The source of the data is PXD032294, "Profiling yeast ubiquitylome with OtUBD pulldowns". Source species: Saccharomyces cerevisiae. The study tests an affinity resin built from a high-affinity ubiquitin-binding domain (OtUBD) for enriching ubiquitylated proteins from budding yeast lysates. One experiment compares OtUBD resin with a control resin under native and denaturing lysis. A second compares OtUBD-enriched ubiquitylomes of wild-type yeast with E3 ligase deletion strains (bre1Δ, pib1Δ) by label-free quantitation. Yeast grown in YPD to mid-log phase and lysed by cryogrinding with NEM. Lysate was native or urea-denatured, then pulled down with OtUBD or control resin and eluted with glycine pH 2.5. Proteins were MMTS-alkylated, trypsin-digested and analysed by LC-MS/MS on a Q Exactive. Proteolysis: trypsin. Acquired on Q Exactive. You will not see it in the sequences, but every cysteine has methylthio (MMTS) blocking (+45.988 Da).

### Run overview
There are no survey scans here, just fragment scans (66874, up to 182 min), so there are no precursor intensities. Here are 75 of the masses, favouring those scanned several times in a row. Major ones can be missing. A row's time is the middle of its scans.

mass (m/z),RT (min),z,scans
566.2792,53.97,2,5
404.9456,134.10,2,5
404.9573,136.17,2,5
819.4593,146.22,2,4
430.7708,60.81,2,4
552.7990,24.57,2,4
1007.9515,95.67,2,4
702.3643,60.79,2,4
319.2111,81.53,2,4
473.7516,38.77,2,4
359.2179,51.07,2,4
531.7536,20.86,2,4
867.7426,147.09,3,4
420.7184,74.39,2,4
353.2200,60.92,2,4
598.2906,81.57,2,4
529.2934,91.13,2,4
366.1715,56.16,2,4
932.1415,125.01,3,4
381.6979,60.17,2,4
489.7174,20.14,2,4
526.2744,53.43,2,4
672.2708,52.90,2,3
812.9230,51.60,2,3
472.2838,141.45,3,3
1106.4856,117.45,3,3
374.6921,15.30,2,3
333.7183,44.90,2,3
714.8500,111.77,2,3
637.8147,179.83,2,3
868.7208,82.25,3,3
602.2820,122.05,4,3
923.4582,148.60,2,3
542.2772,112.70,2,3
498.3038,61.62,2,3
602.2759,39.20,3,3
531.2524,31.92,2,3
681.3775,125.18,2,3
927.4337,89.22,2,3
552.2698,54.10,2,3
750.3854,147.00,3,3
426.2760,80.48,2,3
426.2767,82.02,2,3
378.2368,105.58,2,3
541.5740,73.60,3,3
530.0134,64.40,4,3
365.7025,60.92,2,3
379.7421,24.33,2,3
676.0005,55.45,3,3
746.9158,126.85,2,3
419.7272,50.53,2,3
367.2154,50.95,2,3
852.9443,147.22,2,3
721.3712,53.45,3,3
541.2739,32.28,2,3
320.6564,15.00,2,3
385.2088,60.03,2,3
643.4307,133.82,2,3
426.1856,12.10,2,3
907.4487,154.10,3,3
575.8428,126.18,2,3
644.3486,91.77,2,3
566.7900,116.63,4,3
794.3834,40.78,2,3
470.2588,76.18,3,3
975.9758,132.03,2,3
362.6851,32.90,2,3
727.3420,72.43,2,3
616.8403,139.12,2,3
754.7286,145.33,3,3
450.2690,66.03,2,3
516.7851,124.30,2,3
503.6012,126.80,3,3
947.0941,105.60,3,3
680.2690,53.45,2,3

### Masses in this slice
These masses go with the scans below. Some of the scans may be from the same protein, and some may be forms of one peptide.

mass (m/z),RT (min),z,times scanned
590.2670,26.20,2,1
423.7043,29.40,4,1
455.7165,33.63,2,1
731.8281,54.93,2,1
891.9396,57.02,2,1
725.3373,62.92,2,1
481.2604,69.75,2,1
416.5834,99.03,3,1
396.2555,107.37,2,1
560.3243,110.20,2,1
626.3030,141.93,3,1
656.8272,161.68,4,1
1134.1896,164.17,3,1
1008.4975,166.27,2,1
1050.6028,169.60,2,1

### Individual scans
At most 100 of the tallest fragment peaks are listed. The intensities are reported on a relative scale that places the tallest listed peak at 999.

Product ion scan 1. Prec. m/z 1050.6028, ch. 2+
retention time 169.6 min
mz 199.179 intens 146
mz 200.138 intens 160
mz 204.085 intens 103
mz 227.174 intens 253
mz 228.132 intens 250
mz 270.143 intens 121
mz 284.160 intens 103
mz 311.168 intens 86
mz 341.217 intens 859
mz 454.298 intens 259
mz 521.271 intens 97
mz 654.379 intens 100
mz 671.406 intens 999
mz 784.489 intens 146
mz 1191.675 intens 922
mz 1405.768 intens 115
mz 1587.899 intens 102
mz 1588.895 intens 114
Peak assignments: a2 199.179, internal-IN-CO 200.138, b2 227.174, internal-IN 228.132, internal-PVN 311.168, b3 341.217, b4 454.298, internal-PFYL 521.271, y6-NH3 654.379, y6 671.406, y7 784.489, y10 1191.675, y12 1405.768
Proposed peptide: LINILQDVPFYLPVNLTK
Match probability: 90%
Competing matches: none
Source protein: a variant or close relative of Chromatin structure-remodeling complex protein RSC30 (RSC30, P38781)

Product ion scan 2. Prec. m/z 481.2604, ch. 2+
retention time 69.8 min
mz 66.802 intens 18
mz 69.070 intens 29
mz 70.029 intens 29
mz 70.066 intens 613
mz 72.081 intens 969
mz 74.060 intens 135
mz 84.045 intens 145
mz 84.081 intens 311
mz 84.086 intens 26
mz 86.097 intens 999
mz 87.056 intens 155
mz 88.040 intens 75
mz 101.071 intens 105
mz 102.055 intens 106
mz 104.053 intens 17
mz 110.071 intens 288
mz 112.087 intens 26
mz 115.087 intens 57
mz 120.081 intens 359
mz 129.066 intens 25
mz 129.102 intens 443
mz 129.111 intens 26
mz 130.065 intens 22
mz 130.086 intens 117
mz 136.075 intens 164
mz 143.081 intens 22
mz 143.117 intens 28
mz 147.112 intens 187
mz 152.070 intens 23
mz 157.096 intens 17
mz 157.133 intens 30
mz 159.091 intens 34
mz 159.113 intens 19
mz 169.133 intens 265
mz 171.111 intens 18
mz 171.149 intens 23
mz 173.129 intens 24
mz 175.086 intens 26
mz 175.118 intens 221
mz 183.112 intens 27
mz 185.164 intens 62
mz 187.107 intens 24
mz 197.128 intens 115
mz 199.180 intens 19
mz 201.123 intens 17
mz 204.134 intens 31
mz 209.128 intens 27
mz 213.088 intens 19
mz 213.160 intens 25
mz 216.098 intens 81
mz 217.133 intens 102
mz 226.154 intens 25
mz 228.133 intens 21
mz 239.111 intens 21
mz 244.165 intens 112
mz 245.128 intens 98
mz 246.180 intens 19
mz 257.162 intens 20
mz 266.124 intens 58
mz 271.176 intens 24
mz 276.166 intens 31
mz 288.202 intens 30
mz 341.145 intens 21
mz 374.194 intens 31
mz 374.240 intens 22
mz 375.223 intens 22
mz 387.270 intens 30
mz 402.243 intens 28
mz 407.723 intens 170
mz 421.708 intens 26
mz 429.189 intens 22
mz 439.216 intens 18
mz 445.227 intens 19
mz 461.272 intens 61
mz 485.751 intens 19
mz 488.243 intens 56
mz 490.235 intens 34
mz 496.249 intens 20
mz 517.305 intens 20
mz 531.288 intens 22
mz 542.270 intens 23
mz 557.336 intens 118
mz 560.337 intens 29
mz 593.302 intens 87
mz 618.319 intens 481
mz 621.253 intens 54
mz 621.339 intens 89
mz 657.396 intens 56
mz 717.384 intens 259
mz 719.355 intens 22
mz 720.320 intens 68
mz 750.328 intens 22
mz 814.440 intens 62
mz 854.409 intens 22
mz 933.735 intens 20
Peak assignments: Imm-P 70.066, Imm-V 72.081, Imm-E-H2O 84.045, Imm-L/I 86.097, Imm-N 87.056, Imm-E 102.055, Imm-R-NH3 112.087, Imm-F 120.081, internal-VS-CO 159.113, internal-PV-CO 169.133, y1 175.118, internal-VS 187.107, internal-PV 197.128, a2 217.133, internal-LN 228.133, b2 245.128, y3 402.243, y7++ 407.723, y4 531.288, y5 618.319, y6 717.384, y7 814.440
Proposed peptide: FPVSELNR
Match probability: 95%
Competing matches: none
Source protein: Chromatin structure-remodeling complex protein RSC30 (RSC30, P38781) (or a close relative)
Apparently also in the isolation window: HQYILKPVSGLGK (3+, m/z 480.62): y1 147.112, y2 204.134, b2 266.124, y4 374.240, b3 429.189, y5 461.272, b4 542.270, y6 560.337

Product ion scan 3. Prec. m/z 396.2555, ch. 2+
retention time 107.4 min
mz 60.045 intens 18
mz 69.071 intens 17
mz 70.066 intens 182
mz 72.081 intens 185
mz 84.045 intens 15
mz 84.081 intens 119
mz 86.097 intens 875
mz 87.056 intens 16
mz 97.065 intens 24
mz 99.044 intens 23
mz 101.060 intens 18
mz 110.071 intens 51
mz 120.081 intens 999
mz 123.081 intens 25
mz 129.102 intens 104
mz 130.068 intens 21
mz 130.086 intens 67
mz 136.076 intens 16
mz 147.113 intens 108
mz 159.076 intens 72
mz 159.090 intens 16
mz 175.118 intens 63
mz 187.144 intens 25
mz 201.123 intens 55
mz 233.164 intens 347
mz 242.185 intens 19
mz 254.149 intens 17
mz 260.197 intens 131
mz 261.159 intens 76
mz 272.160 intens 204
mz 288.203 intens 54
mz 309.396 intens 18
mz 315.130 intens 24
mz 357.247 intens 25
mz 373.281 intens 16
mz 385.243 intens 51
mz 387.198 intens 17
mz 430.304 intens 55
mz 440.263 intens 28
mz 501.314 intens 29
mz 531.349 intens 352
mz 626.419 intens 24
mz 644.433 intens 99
Peak assignments: Imm-K-NH3 84.081, Imm-L/I 86.097, Imm-F 120.081, y1-H2O 129.102, y1-NH3 130.086, y1 147.113, internal-TG 159.076, a2 233.164, y2-H2O 242.185, internal-LTG-H2O 254.149, y2 260.197, b2 261.159, internal-LTG 272.160, y3 373.281, internal-LTGL 385.243, y4 430.304, y5 531.349, y6-H2O 626.419, y6 644.433
Proposed peptide: FLTGLLK
Match probability: 99%
Competing matches: none
Source protein: Actin-like protein ARP6 (ARP6, Q12509)

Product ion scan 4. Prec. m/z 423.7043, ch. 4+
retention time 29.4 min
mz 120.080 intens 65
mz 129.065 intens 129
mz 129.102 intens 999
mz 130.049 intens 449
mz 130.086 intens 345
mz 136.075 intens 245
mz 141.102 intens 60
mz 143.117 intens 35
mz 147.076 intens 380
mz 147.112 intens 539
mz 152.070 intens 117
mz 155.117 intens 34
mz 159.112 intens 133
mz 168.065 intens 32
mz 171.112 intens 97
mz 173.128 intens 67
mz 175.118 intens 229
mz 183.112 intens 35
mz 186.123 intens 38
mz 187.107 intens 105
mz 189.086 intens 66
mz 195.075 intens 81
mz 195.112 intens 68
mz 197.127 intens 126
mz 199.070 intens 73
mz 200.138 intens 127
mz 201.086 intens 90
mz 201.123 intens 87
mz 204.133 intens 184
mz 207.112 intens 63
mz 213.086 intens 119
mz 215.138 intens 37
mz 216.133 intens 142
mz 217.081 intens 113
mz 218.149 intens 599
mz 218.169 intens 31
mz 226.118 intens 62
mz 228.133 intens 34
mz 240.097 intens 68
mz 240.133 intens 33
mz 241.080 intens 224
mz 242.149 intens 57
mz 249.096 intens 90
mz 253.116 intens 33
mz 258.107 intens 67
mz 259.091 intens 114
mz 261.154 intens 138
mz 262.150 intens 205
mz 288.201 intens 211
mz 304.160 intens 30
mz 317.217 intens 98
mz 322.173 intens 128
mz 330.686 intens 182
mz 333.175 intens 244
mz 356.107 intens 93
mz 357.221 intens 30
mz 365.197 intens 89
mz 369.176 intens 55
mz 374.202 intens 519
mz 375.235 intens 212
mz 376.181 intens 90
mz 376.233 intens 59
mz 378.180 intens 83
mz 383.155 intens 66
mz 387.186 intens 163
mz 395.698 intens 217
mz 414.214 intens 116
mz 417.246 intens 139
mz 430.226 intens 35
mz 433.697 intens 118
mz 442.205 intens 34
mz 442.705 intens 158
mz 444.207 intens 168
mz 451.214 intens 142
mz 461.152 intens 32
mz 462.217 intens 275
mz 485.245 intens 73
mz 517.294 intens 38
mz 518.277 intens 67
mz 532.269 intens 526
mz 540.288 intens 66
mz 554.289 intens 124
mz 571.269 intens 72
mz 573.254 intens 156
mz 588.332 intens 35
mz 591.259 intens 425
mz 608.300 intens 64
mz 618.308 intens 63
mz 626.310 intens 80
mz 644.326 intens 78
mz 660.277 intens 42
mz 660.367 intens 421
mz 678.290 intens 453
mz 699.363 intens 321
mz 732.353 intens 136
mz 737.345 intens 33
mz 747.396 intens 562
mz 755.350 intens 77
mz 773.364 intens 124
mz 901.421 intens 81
Peak assignments: b2++ 129.102, y1-NH3 130.086, y1 147.112, y2-H2O 200.138, y2-NH3 201.123, y2 218.149, y3 333.175, b6-H2O++ 378.180, b6++ 387.186, b7-H2O++ 442.205, b7-NH3++ 442.705, y4-H2O 444.207, b7++ 451.214, internal-SEED 461.152, y4 462.217, y5-H2O 573.254, y5 591.259, b5-H2O 626.310, b5 644.326, y6-H2O 660.277, y6 678.290, b6-H2O 755.350, b6 773.364, b7 901.421
Proposed peptide: KKEEEEQLSEEDAK
Match probability: 99%
Competing matches: none
Source protein: 26S proteasome regulatory subunit RPN1 (RPN1, P38764)

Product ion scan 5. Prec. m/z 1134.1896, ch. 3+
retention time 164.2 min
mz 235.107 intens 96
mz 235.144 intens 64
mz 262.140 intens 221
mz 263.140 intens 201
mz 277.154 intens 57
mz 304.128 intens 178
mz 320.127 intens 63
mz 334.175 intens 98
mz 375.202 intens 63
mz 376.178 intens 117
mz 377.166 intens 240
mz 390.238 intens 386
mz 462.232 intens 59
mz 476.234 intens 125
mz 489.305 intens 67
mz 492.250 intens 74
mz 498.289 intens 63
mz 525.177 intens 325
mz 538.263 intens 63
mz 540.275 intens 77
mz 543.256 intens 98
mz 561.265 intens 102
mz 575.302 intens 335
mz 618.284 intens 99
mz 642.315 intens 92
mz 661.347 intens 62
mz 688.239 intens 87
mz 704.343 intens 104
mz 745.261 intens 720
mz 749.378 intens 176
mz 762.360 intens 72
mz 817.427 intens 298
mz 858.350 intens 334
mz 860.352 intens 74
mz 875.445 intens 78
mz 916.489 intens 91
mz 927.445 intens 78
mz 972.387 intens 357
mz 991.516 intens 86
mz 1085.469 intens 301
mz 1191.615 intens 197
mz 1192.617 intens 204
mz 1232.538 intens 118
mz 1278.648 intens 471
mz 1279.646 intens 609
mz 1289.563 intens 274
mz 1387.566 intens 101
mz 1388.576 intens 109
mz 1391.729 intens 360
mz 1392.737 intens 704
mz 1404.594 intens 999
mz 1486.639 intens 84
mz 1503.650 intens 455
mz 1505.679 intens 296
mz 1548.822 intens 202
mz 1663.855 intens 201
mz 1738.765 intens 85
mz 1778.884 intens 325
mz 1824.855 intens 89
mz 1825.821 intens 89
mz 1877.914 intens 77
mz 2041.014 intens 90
Peak assignments: internal-FS 235.107, y2 262.140, b3 334.175, internal-FLN 375.202, y3 376.178, y4 525.177, b6-H2O 561.265, b7-H2O 618.284, y5 688.239, y6 745.261, b8 749.378, y7 858.350, y8 972.387, y9 1085.469, y10 1232.538, y11 1289.563, y12-NH3 1387.566, y12-NH3 M+1 1388.576, y12 1404.594, y13-NH3 1486.639, y13 1503.650
Proposed peptide: SVFSSAGLDSAQQNLASSFVN[+0.9840]GFLNLGYCNDK
Match probability: 90%
Competing matches: none
Source protein: 26S proteasome regulatory subunit RPN1 (RPN1, P38764)

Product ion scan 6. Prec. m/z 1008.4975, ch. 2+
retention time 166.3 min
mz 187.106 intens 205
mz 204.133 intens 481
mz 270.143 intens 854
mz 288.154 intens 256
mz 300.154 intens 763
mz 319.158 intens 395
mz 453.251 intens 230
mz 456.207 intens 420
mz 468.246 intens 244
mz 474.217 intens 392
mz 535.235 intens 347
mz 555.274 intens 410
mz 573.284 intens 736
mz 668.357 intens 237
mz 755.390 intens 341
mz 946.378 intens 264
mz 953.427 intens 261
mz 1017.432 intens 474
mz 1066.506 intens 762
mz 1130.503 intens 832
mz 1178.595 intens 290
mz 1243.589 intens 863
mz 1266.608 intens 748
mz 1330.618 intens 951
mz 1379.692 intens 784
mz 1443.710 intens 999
Peak assignments: y2-NH3 187.106, y2 204.133, b3-H2O 270.143, b3 288.154, internal-LAD 300.154, y3 319.158, b5-H2O 456.207, b5 474.217, y5 535.235, b6-H2O 555.274, b6 573.284, b7-H2O 668.357, b8-H2O 755.390, y8 946.378, y9 1017.432, y10-CH4SO 1066.506, y10 1130.503, y11 1243.589, y12 1330.618, y13-CH4SO 1379.692, y13 1443.710
Proposed peptide: SSLADVLSILAM[+15.9949]TYSEN[+0.9840]GK
Match probability: 99%
Competing matches: none
Source protein: 26S proteasome regulatory subunit RPN1 (RPN1, P38764)

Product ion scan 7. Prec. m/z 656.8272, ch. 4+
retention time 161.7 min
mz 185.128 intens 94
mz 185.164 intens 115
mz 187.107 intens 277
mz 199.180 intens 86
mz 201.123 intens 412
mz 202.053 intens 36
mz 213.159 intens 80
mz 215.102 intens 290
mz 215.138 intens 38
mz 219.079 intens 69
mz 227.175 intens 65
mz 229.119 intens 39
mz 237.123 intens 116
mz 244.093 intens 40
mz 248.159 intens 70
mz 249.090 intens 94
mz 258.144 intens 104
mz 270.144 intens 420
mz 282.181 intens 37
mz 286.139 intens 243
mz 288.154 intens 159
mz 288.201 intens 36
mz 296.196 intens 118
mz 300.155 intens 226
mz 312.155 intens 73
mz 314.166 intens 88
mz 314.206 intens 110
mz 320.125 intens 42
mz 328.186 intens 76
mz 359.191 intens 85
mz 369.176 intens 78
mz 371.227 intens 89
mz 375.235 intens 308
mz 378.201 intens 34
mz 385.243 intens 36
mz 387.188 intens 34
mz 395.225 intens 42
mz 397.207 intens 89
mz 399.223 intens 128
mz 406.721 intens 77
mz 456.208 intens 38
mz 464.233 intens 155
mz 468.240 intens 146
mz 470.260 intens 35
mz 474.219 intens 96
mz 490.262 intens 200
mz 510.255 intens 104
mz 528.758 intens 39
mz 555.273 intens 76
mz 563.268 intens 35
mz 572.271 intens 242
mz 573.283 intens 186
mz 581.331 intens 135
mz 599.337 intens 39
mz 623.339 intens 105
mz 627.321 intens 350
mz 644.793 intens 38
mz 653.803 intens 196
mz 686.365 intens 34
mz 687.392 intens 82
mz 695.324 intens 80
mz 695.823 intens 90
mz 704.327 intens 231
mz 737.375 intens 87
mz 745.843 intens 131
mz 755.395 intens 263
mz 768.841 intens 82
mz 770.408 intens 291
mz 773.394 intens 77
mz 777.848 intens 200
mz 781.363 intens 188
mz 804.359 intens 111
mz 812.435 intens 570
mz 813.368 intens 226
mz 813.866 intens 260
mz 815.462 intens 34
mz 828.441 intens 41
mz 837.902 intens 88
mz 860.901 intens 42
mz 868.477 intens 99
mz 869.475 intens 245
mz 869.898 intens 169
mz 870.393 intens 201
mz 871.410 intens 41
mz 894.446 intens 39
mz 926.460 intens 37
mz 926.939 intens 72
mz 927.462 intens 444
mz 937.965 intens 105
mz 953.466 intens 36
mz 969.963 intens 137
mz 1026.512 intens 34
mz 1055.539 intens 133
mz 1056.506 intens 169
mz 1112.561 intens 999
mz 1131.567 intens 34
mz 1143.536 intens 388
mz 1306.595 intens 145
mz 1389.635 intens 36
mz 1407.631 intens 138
Relative to scan 6, the neutral mass is about 608.30 Da heavier. The peaks in common include scan 6's b3, b5 and b6. Moved by the same mass: that scan's y2 to 812.435 (y7 here), y3 to 927.462 (y8 here), y5 to 1143.536 (y10 here).
Peak assignments: internal-LA 185.128, internal-VL-CO 185.164, internal-DV-CO 187.107, internal-IL-CO 199.180, internal-SL 201.123, internal-VL 213.159, internal-DV 215.102, internal-AM[+15.9949] 219.079, internal-IL 227.175, y4-NH3++ 237.123, internal-M[+15.9949]T 249.090, b3-H2O 270.144, internal-ADV 286.139, b3 288.154, y2 288.201, internal-LSI-H2O 296.196, internal-LAD 300.155, y5++ 314.166, internal-LSI 314.206, internal-AM[+15.9949]T 320.125, internal-DVL 328.186, b4 359.191, y3 375.235, internal-SILA 385.243, internal-SLAD 387.188, internal-LADV 399.223, y7++ 406.721, b5-H2O 456.208, y8++ 464.233, b5 474.219, y4 490.262, y9++ 528.758, b6-H2O 555.273, y10-H2O++ 563.268, y10++ 572.271, b6 573.283, y5 627.321, y11-H2O++ 644.793, y11++ 653.803, b7 686.365, y12-H2O++ 695.324, y12-NH3++ 695.823, y12++ 704.327, y13-CH4SO++ 745.843, b8-H2O 755.395, y13-H2O++ 768.841, b8 773.394, y13++ 777.848, y14-CH4SO++ 781.363, y14-H2O++ 804.359, y7 812.435, y14++ 813.368, y14++ M+1 813.866, y15-CH4SO++ 837.902, y15-H2O++ 860.901, b9-H2O 868.477, y15++ 869.898, y15++ M+1 870.393, y16-CH4SO++ 894.446, y16++ 926.460, y8 927.462, y17-CH4SO++ 937.965, y17++ 969.963, y18++ 1026.512, y9 1056.506, y10 1143.536, y11 1306.595, y12-H2O 1389.635, y12 1407.631
Proposed peptide: SSLADVLSILAM[+15.9949]TYSEN[+0.9840]GKHDSLR
Match probability: 99%
Competing matches: none
Source protein: 26S proteasome regulatory subunit RPN1 (RPN1, P38764)

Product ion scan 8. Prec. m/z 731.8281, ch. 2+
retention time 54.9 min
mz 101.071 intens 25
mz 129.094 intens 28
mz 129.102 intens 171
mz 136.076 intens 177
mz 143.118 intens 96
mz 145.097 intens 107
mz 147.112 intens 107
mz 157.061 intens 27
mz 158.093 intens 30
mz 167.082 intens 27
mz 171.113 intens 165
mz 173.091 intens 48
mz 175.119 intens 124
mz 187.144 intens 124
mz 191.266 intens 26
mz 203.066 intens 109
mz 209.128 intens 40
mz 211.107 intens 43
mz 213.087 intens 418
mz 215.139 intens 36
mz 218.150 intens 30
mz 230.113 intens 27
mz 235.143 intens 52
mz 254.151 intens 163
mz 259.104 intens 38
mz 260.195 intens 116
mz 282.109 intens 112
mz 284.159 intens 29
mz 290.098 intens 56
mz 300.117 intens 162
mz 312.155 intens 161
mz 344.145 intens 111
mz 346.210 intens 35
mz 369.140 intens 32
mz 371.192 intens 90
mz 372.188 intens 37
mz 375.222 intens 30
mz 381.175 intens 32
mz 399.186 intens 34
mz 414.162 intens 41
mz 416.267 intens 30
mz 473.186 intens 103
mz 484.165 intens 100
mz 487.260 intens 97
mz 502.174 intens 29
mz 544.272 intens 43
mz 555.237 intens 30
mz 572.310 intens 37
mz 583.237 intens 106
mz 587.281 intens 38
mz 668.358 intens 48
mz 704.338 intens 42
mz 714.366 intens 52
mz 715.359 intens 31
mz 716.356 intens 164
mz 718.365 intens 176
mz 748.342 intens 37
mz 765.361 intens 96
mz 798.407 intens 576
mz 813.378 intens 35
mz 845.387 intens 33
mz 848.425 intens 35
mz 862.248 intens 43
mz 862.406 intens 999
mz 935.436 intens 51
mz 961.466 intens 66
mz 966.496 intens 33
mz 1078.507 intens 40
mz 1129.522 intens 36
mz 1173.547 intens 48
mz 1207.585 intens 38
Peak assignments: Imm-Q 101.071, y1-NH3 158.093, y1 175.119, b2 203.066, internal-DSP-H2O 282.109, internal-VPS 284.159, b3 290.098, internal-DSP 300.117, internal-PDV 312.155, b4-H2O 369.140, internal-SPDV 399.186, y3 416.267, b5-H2O 484.165, b5 502.174, b6-H2O 583.237, y10++ 587.281, y6-NH3 748.342, y6 765.361, y7-CH4SO 798.407, y7-NH3 845.387, y7 862.406, y8 961.466, y10 1173.547
Proposed peptide: SDSPDVPSM[+15.9949]DQIR
Match probability: 99%
Competing matches: none
Source protein: Chromatin structure-remodeling complex protein RSC30 (RSC30, P38781)

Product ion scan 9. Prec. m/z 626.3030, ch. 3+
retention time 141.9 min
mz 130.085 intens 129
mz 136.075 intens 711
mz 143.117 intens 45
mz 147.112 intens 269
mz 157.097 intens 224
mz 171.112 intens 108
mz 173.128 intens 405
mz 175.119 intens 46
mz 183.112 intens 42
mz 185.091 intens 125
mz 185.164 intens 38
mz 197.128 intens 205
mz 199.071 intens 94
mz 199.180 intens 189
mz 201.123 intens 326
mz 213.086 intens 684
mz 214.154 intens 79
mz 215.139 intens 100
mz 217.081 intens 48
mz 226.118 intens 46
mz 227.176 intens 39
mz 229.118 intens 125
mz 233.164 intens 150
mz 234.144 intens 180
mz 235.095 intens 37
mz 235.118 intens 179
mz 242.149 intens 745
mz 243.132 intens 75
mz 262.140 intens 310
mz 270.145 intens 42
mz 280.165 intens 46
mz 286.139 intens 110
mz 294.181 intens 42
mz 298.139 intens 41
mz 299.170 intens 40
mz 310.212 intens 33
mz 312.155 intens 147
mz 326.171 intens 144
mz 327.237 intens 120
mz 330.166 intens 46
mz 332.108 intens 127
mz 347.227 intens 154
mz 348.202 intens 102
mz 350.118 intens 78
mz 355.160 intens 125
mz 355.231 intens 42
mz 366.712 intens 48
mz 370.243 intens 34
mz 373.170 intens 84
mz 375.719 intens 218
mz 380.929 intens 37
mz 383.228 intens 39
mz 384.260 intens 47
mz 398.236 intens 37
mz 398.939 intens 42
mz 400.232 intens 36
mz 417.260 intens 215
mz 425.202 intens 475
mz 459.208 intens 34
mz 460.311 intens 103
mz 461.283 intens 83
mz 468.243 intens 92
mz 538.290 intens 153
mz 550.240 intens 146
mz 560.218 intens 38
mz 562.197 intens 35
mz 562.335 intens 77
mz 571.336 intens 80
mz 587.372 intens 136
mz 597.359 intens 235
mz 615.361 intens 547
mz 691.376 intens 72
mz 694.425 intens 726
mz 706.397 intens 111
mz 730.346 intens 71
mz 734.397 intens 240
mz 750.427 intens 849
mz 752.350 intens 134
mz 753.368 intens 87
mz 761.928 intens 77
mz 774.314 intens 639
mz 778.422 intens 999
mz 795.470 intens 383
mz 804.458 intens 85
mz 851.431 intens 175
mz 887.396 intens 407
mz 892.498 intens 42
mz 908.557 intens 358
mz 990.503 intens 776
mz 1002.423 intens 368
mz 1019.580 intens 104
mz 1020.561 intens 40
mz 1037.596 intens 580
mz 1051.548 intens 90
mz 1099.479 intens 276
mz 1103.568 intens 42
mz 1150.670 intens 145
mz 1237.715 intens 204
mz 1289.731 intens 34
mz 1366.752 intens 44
Peak assignments: y1-NH3 130.085, Imm-Y 136.075, y1 147.112, a2 233.164, y2 262.140, internal-PDL 326.171, internal-LCS-H2O 332.108, internal-LCS 350.118, b3-NH3 400.232, b3 417.260, y3 425.202, y4 538.290, y9++ 550.240, internal-PDLCS 562.197, b5 615.361, a6 750.427, y6 774.314, b6 778.422, y7 887.396, b8 990.503, y8 1002.423, y9 1099.479
Proposed peptide: FLRPTYPDLCSIYDK
Match probability: 99%
Competing matches: none
Source protein: 26S proteasome regulatory subunit RPN1 (RPN1, P38764)

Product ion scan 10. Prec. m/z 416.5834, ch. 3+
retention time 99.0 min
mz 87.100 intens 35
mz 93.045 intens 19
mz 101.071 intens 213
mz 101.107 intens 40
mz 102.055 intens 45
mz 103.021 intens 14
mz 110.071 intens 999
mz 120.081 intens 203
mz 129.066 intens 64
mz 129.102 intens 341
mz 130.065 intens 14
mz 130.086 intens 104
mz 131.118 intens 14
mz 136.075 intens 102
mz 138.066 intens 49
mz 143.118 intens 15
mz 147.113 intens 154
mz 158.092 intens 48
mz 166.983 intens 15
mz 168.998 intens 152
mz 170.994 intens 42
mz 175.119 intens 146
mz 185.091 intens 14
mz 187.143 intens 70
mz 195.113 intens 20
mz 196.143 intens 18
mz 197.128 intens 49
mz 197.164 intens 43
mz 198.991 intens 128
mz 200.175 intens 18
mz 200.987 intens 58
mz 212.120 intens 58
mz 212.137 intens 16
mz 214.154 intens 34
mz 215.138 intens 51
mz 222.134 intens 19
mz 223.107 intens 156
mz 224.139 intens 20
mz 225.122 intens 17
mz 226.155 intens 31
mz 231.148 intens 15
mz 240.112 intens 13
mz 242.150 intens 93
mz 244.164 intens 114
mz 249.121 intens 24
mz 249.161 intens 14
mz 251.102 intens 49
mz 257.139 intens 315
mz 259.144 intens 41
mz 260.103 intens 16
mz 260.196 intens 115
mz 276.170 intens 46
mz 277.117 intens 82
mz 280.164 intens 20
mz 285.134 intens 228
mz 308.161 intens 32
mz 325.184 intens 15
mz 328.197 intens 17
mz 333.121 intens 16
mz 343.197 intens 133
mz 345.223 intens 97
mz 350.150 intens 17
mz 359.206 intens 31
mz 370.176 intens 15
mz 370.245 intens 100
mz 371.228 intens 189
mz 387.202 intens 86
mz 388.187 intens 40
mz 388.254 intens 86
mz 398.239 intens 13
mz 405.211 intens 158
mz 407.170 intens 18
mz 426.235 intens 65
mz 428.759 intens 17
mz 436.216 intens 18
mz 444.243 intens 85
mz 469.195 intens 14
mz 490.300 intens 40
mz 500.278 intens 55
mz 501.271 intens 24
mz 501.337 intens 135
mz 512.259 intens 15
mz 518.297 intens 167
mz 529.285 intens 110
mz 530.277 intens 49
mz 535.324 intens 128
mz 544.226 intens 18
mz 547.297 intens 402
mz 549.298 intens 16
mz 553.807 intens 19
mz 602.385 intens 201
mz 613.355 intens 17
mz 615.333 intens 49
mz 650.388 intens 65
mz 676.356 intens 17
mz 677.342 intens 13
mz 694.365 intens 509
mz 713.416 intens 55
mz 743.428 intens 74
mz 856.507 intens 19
Peak assignments: Imm-Q 101.071, a1 101.107, Imm-E 102.055, Imm-F 120.081, y1-H2O 129.102, y1-NH3 130.086, y1 147.113, b2-NH3 259.144, y2 260.196, b2 276.170, internal-LQT-H2O 325.184, internal-LQT 343.197, y3-H2O 370.245, y3-NH3 371.228, b3-H2O 387.202, b3-NH3 388.187, y3 388.254, b3 405.211, a4 490.300, b4-NH3 501.271, y4 501.337, b4 518.297, y5 602.385, y6-NH3 713.416
Proposed peptide: KFELQTIQIK
Match probability: 99%
Competing matches: none
Source protein: Lysophosphatidic acid:oleoyl-CoA acyltransferase 1 (LOA1, Q06508)

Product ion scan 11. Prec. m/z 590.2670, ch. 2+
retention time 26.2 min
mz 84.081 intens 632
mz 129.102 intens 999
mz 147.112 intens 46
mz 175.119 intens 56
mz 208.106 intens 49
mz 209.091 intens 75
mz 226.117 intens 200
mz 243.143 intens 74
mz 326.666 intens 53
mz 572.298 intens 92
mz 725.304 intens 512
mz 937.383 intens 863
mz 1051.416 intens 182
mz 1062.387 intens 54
Peak assignments: Imm-K-NH3 84.081, b2-NH3 226.117, b2 243.143, y5 725.304, y7 937.383, y8 1051.416
Proposed peptide: KNPDYREEE
Match probability: 90%
Competing matches: none
Source protein: 26S proteasome regulatory subunit RPN1 (RPN1, P38764)

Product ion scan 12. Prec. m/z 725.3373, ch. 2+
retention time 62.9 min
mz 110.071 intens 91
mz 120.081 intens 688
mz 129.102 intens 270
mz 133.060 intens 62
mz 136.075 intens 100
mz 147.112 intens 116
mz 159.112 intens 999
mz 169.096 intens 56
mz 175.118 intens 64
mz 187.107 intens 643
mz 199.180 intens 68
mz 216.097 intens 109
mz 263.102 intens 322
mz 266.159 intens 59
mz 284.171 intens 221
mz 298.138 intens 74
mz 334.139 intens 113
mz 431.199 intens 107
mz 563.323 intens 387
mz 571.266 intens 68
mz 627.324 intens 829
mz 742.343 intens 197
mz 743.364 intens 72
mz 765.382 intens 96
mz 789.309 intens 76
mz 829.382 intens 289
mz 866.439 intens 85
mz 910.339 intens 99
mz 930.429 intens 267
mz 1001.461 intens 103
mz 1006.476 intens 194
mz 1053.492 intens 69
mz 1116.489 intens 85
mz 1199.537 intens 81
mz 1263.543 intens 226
Peak assignments: Imm-H 110.071, Imm-F 120.081, y1-H2O 129.102, y1 147.112, a2 159.112, b2-H2O 169.096, b2 187.107, internal-FD 263.102, y2-H2O 266.159, y2 284.171, internal-FDA 334.139, y3 431.199, y5-CH4SO 563.323, y5 627.324, y6 742.343, y7-CH4SO 765.382, y7 829.382, y8 930.429, y9 1001.461, y10 1116.489, y11 1263.543
Proposed peptide: SVFDATSDPVM[+15.9949]HK
Match probability: 99%
Competing matches: none
Source protein: 26S proteasome regulatory subunit RPN1 (RPN1, P38764)

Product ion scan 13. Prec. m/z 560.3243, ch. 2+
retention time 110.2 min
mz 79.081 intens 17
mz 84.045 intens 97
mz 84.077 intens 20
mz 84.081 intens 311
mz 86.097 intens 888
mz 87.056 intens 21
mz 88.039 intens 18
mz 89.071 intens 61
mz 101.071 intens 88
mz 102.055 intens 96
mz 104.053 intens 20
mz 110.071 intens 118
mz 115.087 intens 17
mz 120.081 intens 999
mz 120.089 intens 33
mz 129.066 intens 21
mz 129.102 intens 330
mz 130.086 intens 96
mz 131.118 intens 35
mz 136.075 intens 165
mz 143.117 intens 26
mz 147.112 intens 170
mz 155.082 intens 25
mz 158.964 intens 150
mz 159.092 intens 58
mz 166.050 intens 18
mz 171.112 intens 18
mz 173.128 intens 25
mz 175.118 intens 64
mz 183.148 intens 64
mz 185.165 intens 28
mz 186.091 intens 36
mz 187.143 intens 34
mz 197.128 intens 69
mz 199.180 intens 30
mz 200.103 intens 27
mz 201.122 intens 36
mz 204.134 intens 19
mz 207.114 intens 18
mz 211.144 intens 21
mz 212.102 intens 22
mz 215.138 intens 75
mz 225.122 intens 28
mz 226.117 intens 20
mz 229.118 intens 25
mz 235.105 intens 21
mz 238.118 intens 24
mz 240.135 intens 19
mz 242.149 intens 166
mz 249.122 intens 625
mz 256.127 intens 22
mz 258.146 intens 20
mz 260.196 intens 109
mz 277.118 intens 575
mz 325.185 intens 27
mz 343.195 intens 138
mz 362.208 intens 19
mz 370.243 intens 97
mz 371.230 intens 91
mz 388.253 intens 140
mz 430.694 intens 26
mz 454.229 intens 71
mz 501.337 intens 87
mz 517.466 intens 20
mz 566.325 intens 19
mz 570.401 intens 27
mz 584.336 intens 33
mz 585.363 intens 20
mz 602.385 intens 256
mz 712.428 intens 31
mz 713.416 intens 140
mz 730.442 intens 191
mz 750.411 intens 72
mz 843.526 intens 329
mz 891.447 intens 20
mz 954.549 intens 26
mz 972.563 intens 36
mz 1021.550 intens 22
Against scan 10, this peptide measures about 128.09 Da lighter. Recurring here: that scan's y1, y2, y3, y4 and y5. Moved by the same mass: that scan's b3 to 277.118 (b2 here).
Peak assignments: Imm-E-H2O 84.045, Imm-K-NH3 84.081, Imm-L/I 86.097, Imm-Q 101.071, Imm-E 102.055, Imm-F 120.081, y1-H2O 129.102, y1-NH3 130.086, y1 147.112, internal-TI-CO 187.143, internal-TI-H2O 197.128, internal-TI 215.138, internal-LQ 242.149, a2 249.122, y2 260.196, b2 277.118, internal-LQT-H2O 325.185, internal-LQT 343.195, a3 362.208, y3-H2O 370.243, y3-NH3 371.230, y3 388.253, y4 501.337, y5-NH3 585.363, y5 602.385, y6-H2O 712.428, y6-NH3 713.416, y6 730.442, y7 843.526, y8-H2O 954.549, y8 972.563
Proposed peptide: FELQTIQIK
Match probability: 99%
Competing matches: none
Source protein: Lysophosphatidic acid:oleoyl-CoA acyltransferase 1 (LOA1, Q06508)

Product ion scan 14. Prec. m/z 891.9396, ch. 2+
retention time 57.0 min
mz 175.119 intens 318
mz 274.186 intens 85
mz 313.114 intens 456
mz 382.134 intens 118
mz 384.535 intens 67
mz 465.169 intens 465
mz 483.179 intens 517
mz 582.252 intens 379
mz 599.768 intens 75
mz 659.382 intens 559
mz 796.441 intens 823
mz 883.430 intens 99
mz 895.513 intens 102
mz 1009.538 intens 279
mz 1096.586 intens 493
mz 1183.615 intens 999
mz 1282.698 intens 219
Peak assignments: y1 175.119, y2 274.186, b3 313.114, b4-H2O 382.134, b5-H2O 483.179, b6-H2O 582.252, y6 659.382, y7 796.441, p-NH3++ 883.430, y8 895.513, y10 1096.586, y11 1183.615
Proposed peptide: [-17.0265]-QNSSTVSSNVHGNTIVR
Match probability: 99%
Competing matches: none
Source protein: Chromatin structure-remodeling complex protein RSC30 (RSC30, P38781)

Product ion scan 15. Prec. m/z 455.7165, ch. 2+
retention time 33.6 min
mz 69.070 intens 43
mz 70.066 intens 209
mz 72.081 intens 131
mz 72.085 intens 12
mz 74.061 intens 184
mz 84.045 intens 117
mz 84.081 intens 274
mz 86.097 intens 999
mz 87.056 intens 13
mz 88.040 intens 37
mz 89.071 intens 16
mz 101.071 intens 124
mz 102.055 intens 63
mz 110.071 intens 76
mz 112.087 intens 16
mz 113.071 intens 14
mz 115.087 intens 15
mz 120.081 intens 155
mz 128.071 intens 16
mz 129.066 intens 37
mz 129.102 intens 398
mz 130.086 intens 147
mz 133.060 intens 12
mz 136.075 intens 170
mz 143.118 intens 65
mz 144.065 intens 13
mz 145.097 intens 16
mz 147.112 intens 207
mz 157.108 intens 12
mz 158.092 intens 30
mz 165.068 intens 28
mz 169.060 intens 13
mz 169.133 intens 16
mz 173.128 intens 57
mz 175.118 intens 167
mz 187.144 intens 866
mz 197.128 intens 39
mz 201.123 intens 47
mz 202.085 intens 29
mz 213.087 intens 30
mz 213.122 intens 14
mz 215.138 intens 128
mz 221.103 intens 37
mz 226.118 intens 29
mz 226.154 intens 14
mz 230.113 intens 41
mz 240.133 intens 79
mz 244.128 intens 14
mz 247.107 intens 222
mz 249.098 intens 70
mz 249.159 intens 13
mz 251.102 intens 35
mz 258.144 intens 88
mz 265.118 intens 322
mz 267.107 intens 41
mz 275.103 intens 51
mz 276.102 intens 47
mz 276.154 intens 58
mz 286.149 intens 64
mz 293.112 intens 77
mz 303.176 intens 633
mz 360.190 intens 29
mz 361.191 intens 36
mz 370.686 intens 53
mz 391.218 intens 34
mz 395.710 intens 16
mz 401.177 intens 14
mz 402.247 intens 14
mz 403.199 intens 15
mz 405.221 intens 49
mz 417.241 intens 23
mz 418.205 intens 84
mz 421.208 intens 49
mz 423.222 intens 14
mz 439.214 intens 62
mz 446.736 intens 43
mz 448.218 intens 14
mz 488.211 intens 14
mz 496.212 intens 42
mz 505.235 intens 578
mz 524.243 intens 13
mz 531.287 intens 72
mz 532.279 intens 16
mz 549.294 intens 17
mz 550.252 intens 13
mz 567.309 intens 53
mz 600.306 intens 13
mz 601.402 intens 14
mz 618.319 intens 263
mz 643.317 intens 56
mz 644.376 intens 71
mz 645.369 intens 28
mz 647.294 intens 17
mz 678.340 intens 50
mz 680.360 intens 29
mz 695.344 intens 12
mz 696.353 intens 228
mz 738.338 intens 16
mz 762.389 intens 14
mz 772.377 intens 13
Peak assignments: Imm-E-H2O 84.045, Imm-L/I 86.097, Imm-D 88.040, Imm-Q 101.071, a1 102.055, Imm-R-NH3 112.087, Imm-Y 136.075, y1-H2O 157.108, y1-NH3 158.092, y1 175.118, a2 265.118, b2-H2O 275.103, y2-NH3 286.149, b2 293.112, y2 303.176, y3-NH3 401.177, y3 418.205, y4-NH3 488.211, y4 505.235, y5-H2O 600.306, y5 618.319
Proposed peptide: EYISDQR
Match probability: 99%
Competing matches: none
Source protein: Lysophosphatidic acid:oleoyl-CoA acyltransferase 1 (LOA1, Q06508)

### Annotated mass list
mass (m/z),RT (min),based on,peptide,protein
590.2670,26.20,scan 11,KNPDYREEE,RPN1
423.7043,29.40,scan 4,KKEEEEQLSEEDAK,RPN1
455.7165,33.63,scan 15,EYISDQR,LOA1
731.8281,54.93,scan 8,SDSPDVPSM[+15.9949]DQIR,RSC30
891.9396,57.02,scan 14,[-17.0265]-QNSSTVSSNVHGNTIVR,RSC30
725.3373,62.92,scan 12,SVFDATSDPVM[+15.9949]HK,RPN1
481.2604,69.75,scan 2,FPVSELNR,RSC30 (or a close relative)
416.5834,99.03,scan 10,KFELQTIQIK,LOA1
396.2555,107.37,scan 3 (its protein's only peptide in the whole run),FLTGLLK,ARP6 (rests on one peptide)
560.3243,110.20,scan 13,FELQTIQIK,LOA1
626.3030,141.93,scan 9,FLRPTYPDLCSIYDK,RPN1
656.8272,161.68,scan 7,SSLADVLSILAM[+15.9949]TYSEN[+0.9840]GKHDSLR,RPN1
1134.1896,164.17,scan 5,SVFSSAGLDSAQQNLASSFVN[+0.9840]GFLNLGYCNDK,RPN1
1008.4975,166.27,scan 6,SSLADVLSILAM[+15.9949]TYSEN[+0.9840]GK,RPN1
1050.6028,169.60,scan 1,LINILQDVPFYLPVNLTK,a variant or close relative of RSC30

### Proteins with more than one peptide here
- Scans 1, 2, 8 and 14: 4 peptides of Chromatin structure-remodeling complex protein RSC30 (RSC30, P38781) or of its close relatives.
- Scans 4, 5, 6, 7, 9, 11 and 12: 7 peptides of 26S proteasome regulatory subunit RPN1 (RPN1, P38764). These scans cover residues 31-44, 91-105, 113-136, 296-308, 367-398 and 985-993 of its 993 residues.
- Scans 10, 13 and 15: 3 peptides of Lysophosphatidic acid:oleoyl-CoA acyltransferase 1 (LOA1, Q06508). These scans cover residues 209-218 and 290-296 of its 300 residues.